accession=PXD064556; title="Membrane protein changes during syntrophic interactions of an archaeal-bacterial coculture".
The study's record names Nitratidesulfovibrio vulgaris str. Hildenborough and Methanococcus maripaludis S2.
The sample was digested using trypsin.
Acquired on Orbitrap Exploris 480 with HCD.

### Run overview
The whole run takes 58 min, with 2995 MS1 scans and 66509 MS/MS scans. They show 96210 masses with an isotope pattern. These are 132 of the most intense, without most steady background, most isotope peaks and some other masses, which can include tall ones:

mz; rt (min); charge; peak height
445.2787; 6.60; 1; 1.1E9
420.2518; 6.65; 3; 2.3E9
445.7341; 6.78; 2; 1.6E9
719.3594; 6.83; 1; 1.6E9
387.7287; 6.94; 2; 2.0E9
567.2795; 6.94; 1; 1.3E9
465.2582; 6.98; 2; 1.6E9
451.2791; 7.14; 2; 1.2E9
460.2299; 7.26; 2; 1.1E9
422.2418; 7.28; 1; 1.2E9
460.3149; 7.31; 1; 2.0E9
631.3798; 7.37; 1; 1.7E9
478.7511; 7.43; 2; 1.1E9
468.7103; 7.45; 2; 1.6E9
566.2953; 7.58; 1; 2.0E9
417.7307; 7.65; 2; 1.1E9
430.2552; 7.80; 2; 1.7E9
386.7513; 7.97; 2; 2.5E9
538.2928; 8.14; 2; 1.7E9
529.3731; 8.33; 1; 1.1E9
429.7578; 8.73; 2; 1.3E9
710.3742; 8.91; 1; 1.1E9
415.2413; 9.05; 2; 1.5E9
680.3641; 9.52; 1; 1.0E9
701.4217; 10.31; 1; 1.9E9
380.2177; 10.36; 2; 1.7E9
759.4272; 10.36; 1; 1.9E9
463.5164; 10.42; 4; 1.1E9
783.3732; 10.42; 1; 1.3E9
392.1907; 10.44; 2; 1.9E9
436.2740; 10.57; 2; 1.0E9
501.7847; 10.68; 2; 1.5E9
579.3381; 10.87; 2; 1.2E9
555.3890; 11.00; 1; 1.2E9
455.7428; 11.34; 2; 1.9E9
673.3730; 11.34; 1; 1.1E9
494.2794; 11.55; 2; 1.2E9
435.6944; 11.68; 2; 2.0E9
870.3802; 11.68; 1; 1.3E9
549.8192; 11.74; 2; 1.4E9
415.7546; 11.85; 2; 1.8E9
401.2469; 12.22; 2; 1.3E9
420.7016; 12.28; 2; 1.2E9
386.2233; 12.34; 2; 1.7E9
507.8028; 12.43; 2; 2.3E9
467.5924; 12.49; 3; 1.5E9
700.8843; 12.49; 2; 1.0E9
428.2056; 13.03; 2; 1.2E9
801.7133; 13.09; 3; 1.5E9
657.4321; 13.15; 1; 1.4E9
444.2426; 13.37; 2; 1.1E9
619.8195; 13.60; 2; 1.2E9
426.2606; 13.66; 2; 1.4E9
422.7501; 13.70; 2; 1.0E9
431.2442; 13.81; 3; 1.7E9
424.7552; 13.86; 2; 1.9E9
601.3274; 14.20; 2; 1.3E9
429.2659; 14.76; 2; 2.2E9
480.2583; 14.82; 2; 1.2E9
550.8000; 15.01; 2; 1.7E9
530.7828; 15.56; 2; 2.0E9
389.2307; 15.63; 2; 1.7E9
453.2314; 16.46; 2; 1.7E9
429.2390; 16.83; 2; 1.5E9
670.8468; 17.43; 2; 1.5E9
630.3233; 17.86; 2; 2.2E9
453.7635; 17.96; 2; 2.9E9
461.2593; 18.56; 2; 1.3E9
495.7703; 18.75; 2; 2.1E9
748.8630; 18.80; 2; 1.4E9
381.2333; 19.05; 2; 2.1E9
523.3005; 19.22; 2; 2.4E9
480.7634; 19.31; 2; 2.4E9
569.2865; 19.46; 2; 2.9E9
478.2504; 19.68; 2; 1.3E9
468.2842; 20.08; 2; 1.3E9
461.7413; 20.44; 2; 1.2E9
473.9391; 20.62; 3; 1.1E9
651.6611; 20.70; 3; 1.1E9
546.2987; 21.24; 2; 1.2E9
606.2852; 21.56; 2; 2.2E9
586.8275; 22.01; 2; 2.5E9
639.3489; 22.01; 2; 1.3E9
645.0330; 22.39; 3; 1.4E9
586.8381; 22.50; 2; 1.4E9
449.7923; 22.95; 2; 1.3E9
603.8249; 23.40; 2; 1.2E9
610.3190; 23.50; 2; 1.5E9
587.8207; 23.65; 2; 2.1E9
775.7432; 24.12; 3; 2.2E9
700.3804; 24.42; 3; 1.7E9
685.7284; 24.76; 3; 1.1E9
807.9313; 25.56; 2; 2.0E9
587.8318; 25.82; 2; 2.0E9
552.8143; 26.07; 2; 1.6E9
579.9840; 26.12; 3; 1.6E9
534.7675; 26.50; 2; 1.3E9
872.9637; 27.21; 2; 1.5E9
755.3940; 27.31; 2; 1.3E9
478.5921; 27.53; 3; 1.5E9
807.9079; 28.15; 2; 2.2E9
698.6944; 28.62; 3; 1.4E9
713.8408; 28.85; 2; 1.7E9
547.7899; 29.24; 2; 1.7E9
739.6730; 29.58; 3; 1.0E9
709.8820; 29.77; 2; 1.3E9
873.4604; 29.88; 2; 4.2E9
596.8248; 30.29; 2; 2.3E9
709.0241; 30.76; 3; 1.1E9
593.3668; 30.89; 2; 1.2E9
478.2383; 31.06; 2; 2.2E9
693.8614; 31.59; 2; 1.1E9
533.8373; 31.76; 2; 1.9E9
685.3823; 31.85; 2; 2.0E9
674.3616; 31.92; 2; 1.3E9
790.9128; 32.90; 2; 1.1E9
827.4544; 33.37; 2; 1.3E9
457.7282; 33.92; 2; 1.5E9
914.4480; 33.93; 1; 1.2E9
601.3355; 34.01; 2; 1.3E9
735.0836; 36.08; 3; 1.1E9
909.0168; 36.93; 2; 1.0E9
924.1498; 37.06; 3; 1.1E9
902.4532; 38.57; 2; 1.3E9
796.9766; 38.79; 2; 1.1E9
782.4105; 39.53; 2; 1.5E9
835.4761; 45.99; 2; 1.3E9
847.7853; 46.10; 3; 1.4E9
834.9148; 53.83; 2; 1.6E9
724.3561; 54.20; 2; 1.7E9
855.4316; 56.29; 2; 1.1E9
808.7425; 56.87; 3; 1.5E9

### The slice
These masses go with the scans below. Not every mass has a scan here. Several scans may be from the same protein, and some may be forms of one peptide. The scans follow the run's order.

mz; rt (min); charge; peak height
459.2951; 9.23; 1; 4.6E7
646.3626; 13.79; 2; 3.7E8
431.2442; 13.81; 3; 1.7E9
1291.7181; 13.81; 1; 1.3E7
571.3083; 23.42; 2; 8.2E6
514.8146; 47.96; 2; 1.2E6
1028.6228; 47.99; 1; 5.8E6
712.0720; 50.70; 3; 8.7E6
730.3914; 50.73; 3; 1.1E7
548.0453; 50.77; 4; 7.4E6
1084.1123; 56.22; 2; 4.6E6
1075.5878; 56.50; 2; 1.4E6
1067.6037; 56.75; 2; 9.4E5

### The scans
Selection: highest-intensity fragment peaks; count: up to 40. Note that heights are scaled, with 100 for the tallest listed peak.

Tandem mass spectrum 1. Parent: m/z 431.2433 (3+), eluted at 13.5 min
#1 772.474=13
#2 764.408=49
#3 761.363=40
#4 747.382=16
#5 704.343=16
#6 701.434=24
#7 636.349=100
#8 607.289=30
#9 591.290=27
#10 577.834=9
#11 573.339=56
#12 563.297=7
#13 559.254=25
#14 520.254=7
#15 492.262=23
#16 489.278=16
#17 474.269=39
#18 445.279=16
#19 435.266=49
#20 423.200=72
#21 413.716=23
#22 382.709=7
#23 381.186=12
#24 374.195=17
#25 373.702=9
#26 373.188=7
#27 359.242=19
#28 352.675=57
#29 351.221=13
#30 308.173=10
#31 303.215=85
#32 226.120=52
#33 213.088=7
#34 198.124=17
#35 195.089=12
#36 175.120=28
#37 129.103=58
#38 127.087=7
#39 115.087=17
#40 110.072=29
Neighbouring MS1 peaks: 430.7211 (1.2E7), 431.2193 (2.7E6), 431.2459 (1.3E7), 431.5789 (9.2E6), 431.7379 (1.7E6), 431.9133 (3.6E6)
Matched peaks: 175.120 y1 | 359.242 y3 | 474.269 y4 | 573.339 y5 | 701.434 y6 | 351.221 y6^2+ | 772.474 y7 | 435.266 y8^2+ | 577.834 y11^2+ | 195.089 b2 | 308.173 b3 | 423.200 b4 | 520.254 b5 | 591.290 b6 | 563.297 a6 | 110.072 Imm-H
Matches:
  HGIDPAKVDAIR (confidence 99%)
Protein: 5,10-methylenetetrahydromethanopterin reductase (mer, Q6M159, Methanococcus maripaludis)
Likely co-fragmented peptide: VGPDSMVR (2+, m/z 430.72): 492.262 y4 | 607.289 y5 | 704.343 y6 | 761.363 y7

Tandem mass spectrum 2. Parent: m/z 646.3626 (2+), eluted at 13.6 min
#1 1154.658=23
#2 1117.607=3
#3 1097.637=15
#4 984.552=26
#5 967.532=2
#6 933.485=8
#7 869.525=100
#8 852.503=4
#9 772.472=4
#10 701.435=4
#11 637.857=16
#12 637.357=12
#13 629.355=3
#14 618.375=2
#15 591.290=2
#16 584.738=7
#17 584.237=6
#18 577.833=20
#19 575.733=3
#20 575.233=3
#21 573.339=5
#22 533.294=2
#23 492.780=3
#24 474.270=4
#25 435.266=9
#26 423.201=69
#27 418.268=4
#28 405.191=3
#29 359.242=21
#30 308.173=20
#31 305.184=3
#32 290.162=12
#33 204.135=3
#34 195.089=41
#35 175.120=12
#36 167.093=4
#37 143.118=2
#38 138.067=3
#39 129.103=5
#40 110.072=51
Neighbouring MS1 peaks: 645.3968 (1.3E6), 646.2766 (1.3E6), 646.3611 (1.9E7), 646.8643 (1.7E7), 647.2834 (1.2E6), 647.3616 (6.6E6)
The same neutral mass as scan 1, at another charge and at about the same time. The peaks in common include that scan's y1, y3, y4, y5, y6, y7, y8^2+ and y11^2+.
Matched peaks: 175.120 y1 | 359.242 y3 | 474.270 y4 | 573.339 y5 | 701.435 y6 | 772.472 y7 | 869.525 y8 | 435.266 y8^2+ | 984.552 y9 | 492.780 y9^2+ | 1097.637 y10 | 1154.658 y11 | 577.833 y11^2+ | 195.089 b2 | 308.173 b3 | 423.201 b4 | 591.290 b6 | 933.485 b9 | 1117.607 b11 | 852.503 y8-17 | 967.532 y9-17 | 290.162 b3-18 | 405.191 b4-18 | 167.093 a2 | 637.357 p-18^2+ | 110.072 Imm-H | 637.857 p-18^2+ isotope
Matches:
  HGIDPAKVDAIR (confidence 99%)
Protein: 5,10-methylenetetrahydromethanopterin reductase (mer, Q6M159, Methanococcus maripaludis)

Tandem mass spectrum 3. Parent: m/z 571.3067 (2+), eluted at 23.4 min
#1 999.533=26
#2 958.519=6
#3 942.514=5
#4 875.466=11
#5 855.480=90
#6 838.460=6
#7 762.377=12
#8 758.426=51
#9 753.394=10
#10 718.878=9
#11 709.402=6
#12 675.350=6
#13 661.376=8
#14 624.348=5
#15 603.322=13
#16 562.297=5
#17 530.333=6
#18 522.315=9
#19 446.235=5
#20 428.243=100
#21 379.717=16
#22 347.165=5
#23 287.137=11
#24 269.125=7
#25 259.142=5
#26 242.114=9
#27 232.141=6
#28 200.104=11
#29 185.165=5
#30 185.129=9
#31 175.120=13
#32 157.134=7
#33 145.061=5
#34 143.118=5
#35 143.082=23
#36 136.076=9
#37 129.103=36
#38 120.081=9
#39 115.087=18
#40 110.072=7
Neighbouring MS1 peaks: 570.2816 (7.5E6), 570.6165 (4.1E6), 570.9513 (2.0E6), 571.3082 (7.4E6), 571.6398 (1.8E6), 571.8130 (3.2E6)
Matched peaks: 175.120 y1 | 530.333 y4 | 661.376 y5 | 758.426 y6 | 379.717 y6^2+ | 855.480 y7 | 428.243 y7^2+ | 942.514 y8 | 999.533 y9 | 143.082 b2 | 200.104 b3 | 287.137 b4 | 838.460 b9 | 269.125 b4-18 | 115.087 a2 | 259.142 a4 | 145.061 GS internal | 242.114 GSP internal
Matches:
  AAGSPPMILER (confidence 99%)
Protein: 5,10-methylenetetrahydromethanopterin reductase (mer, Q6M159, Methanococcus maripaludis)

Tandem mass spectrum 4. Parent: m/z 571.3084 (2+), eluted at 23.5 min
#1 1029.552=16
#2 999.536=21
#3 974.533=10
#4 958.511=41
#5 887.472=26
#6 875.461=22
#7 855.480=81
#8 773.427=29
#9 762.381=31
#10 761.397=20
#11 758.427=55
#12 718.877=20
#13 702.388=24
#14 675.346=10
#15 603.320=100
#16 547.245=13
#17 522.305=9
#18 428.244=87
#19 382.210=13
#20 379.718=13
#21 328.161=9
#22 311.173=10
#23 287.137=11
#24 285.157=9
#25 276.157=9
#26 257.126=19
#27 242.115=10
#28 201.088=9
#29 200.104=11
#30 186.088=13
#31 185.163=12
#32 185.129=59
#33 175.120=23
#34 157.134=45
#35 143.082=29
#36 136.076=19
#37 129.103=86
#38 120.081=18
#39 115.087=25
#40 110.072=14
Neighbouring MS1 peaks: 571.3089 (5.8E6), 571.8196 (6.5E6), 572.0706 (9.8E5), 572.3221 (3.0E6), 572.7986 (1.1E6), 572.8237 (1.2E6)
Same precursor as scan 3 and at about the same time. Shared peaks include scan 3's b3, b4, y1, y6, y6^2+, y7, y7^2+ and y9.
Matched peaks: 175.120 y1 | 758.427 y6 | 379.718 y6^2+ | 855.480 y7 | 428.244 y7^2+ | 999.536 y9 | 143.082 b2 | 200.104 b3 | 287.137 b4 | 115.087 a2 | 242.115 GSP internal
Matches:
  AAGSPPMILER (confidence 99%)
Protein: 5,10-methylenetetrahydromethanopterin reductase (mer, Q6M159, Methanococcus maripaludis)

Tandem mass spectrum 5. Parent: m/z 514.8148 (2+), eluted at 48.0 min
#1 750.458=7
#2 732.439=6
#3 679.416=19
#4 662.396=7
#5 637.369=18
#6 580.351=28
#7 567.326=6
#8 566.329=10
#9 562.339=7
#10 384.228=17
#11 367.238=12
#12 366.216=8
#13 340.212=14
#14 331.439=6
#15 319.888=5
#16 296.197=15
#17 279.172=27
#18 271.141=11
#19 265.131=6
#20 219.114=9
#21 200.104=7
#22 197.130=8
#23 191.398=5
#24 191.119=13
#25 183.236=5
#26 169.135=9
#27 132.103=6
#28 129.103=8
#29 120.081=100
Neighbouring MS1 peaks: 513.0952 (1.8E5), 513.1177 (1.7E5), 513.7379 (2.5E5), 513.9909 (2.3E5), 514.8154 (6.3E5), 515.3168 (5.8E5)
Matched peaks: 132.103 y1 | 279.172 y2 | 200.104 b2 | 271.141 b3 | 384.228 b4 | 580.351 b6 | 679.416 b7 | 750.458 b8 | 366.216 b4-18 | 562.339 b6-18 | 662.396 b7-17 | 732.439 b8-18 | 169.135 PV-28 internal | 191.119 AF-28 internal | 197.130 PV internal | 219.114 AF internal | 296.197 PVV internal | 367.238 PVVA internal | 120.081 Imm-F
Matches:
  QAAIPVVAFI (confidence 99%)
Protein: 5,10-methylenetetrahydromethanopterin reductase (mer, Q6M159, Methanococcus maripaludis)

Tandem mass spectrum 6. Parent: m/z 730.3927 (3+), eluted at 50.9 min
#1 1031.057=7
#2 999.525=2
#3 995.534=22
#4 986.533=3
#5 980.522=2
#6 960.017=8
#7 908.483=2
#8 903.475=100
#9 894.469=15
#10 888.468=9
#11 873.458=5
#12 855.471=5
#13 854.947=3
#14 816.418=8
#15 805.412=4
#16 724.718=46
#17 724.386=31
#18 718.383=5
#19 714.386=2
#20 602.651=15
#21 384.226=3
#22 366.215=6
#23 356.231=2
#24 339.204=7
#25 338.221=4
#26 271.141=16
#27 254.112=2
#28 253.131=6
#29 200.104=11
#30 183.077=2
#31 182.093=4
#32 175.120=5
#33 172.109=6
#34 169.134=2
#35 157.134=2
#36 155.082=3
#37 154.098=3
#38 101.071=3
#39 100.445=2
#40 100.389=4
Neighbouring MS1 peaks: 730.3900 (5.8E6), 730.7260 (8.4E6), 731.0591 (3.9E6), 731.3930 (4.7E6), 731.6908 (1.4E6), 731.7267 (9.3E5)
Matched peaks: -
Matches: not identified

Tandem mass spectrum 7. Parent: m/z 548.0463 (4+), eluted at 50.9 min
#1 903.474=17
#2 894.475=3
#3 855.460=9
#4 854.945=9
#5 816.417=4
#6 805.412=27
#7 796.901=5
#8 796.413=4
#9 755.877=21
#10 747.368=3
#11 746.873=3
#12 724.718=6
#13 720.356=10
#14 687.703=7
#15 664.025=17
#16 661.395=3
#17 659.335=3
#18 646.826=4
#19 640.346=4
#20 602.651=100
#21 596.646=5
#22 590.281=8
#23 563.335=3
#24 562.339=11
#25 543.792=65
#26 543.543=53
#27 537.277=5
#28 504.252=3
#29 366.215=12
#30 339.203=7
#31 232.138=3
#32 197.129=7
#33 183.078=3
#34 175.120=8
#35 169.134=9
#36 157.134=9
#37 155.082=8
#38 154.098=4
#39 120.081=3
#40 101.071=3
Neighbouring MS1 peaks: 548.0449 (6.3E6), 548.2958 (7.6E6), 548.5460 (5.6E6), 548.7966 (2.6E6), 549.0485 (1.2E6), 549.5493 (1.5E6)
Matched peaks: 175.120 y1 | 590.281 y11^2+ | 646.826 y12^2+ | 720.356 y13^2+ | 755.877 y14^2+ | 805.412 y15^2+ | 854.945 y16^2+ | 903.474 y17^2+ | 746.873 y14-18^2+ | 747.368 y14-17^2+ | 796.413 y15-18^2+ | 796.901 y15-17^2+ | 894.475 y17-18^2+ | 183.078 b2-17 | 366.215 b4-18 | 562.339 b6-18 | 101.071 a1 | 543.543 p-18^4+ | 543.792 p-17^4+ | 169.134 PV-28 internal | 197.129 PV internal | 120.081 Imm-F
Matches:
  QAAIPVVAFIAAGSPPMILER + a calcium ion in place of two protons (+37.947 Da) (site open) (confidence 40%)
Protein: 5,10-methylenetetrahydromethanopterin reductase (mer, Q6M159, Methanococcus maripaludis), if the peptide is right

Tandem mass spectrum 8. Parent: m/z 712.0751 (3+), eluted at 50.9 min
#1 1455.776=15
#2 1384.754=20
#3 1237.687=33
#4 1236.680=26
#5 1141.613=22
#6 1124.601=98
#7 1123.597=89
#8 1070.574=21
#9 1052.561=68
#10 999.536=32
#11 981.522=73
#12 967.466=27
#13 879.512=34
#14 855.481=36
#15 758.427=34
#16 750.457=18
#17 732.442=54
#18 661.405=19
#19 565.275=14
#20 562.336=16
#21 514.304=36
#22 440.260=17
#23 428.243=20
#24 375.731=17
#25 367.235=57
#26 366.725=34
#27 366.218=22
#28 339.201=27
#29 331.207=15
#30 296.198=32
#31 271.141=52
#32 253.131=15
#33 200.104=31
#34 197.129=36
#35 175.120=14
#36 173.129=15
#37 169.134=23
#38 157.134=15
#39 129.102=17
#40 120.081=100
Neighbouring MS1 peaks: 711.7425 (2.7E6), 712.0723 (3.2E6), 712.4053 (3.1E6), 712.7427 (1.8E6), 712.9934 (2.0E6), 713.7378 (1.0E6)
Compared with scan 4, this peptide measures about 992.60 Da heavier. Shared peaks include scan 4's y1, y6, y7, y7^2+ and y9.
Matched peaks: 175.120 y1 | 758.427 y6 | 855.481 y7 | 428.243 y7^2+ | 999.536 y9 | 1070.574 y10 | 1141.613 y11 | 981.522 y9-18 | 1052.561 y10-18 | 1123.597 y11-18 | 1236.680 y12-18 | 1455.776 y14-17 | 169.134 PV-28 internal | 197.129 PV internal | 200.104 AAG internal | 296.198 PVV internal | 367.235 PVVA internal | 514.304 PVVAF internal | 120.081 Imm-F | 1124.601 y11-18 isotope | 1237.687 y12-18 isotope
Matches:
  (-17.03)-QAAIPVVAFIAAGSPPMILER (confidence 90%)
Protein: 5,10-methylenetetrahydromethanopterin reductase (mer, Q6M159, Methanococcus maripaludis)

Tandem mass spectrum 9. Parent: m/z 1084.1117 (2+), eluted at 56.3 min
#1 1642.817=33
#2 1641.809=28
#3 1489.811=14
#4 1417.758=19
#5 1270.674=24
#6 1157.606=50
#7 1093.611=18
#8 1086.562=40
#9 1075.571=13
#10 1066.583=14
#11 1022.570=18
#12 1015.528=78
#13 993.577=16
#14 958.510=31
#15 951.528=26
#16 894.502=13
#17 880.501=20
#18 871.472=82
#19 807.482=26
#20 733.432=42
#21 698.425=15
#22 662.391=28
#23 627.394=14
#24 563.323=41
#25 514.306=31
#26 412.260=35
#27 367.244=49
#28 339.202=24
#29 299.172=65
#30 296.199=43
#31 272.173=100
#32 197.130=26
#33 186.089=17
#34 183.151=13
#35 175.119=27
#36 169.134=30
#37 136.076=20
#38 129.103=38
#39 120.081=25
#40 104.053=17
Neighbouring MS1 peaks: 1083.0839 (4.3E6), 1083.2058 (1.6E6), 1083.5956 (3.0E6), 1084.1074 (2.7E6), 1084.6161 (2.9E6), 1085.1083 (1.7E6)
Matched peaks: 175.119 y1 | 871.472 y7 | 958.510 y8 | 1015.528 y9 | 1086.562 y10 | 1157.606 y11 | 1270.674 y12 | 1417.758 y13 | 894.502 y8-64 | 951.528 y9-64 | 1022.570 y10-64 | 1093.611 y11-64 | 563.323 b6-17 | 662.391 b7-17 | 733.432 b8-17 | 880.501 b9-17 | 993.577 b10-17 | 169.134 PV-28 internal | 197.130 PV internal | 296.199 PVV internal | 514.306 PVVAF internal | 104.053 Imm-M | 120.081 Imm-F
Matches:
  QAAIPVVAFIAAGSPPM(+15.99)ILER (confidence 90%)
Protein: 5,10-methylenetetrahydromethanopterin reductase (mer, Q6M159, Methanococcus maripaludis)

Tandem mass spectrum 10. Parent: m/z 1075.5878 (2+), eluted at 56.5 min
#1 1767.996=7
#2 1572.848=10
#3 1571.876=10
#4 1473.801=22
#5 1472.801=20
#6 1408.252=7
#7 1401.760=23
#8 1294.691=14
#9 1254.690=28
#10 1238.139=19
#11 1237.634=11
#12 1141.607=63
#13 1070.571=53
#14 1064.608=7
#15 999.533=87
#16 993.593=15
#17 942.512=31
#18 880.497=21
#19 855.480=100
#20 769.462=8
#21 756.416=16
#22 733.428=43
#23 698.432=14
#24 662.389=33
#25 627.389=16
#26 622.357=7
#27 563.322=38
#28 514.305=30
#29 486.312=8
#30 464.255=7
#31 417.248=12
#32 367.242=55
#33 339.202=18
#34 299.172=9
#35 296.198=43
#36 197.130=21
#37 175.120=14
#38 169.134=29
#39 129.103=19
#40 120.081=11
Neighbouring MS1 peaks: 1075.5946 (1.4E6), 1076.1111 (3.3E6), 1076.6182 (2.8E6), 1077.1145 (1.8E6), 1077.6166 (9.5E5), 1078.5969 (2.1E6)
Against scan 8, the neutral mass is about 15.96 Da heavier. The peaks in common include that scan's y1, y7, y9, y10 and y11.
Matched peaks: 175.120 y1 | 417.248 y3 | 855.480 y7 | 942.512 y8 | 999.533 y9 | 1070.571 y10 | 1141.607 y11 | 1254.690 y12 | 1401.760 y13 | 1472.801 y14 | 1571.876 y15 | 120.081 Imm-F | 1473.801 y14 isotope
Matches:
  (-17.03)-QAAIP(+15.99)VVAFIAAGSPPMILER (confidence 90%)
Protein: 5,10-methylenetetrahydromethanopterin reductase (mer, Q6M159, Methanococcus maripaludis)

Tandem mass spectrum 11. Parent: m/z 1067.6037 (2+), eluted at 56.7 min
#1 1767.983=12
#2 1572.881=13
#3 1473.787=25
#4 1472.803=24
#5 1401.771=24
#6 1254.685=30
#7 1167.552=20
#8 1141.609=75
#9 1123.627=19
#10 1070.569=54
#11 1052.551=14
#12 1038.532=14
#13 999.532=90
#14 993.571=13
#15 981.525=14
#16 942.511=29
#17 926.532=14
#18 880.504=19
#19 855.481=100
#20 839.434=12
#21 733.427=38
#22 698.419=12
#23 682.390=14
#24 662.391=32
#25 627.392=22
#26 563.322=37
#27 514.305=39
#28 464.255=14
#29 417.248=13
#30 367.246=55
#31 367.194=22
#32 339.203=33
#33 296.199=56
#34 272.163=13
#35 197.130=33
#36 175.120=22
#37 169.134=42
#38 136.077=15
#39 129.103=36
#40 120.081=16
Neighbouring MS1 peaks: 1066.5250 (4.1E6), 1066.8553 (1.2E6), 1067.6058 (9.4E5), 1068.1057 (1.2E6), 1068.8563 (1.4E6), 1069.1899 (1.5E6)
The same neutral mass as scan 8, at another charge, but 6 min later. Shared peaks include that scan's y1, y7, y9, y10 and y11.
Matched peaks: 175.120 y1 | 417.248 y3 | 855.481 y7 | 942.511 y8 | 999.532 y9 | 1070.569 y10 | 1141.609 y11 | 1254.685 y12 | 1401.771 y13 | 1472.803 y14 | 1767.983 y17 | 464.255 b5 | 563.322 b6 | 662.391 b7 | 733.427 b8 | 880.504 b9 | 993.571 b10 | 981.525 y9-18 | 1052.551 y10-18 | 169.134 PV-28 internal | 197.130 PV internal | 296.199 PVV internal | 514.305 PVVAF internal | 627.392 PVVAFI internal | 120.081 Imm-F
Matches:
  (-17.03)-QAAIPVVAFIAAGSPPMILER (confidence 90%)
Protein: 5,10-methylenetetrahydromethanopterin reductase (mer, Q6M159, Methanococcus maripaludis)

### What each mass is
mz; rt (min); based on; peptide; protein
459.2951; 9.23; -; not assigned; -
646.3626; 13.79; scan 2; HGIDPAKVDAIR; mer
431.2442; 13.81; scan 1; HGIDPAKVDAIR; mer
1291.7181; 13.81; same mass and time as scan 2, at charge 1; HGIDPAKVDAIR; mer
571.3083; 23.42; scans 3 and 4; AAGSPPMILER; mer
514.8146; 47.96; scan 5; QAAIPVVAFI; mer
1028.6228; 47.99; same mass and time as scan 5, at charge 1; QAAIPVVAFI; mer
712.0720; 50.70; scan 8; (-17.03)-QAAIPVVAFIAAGSPPMILER; mer
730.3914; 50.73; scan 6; not assigned; -
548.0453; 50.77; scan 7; QAAIPVVAFIAAGSPPMILER plus a calcium ion in place of two protons (+37.947 Da), site not determined (only a guess); mer, if the peptide is right
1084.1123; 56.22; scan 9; QAAIPVVAFIAAGSPPM(+15.99)ILER; mer
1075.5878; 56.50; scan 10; (-17.03)-QAAIP(+15.99)VVAFIAAGSPPMILER; mer
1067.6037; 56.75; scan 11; (-17.03)-QAAIPVVAFIAAGSPPMILER; mer

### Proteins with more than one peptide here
- Scans 1, 2, 3, 4, 5, 8, 9, 10 and 11: 4 peptides of 5,10-methylenetetrahydromethanopterin reductase (mer, Q6M159, Methanococcus maripaludis). These scans cover residues 216-248 of its 320 residues. Scan 7 may belong here too.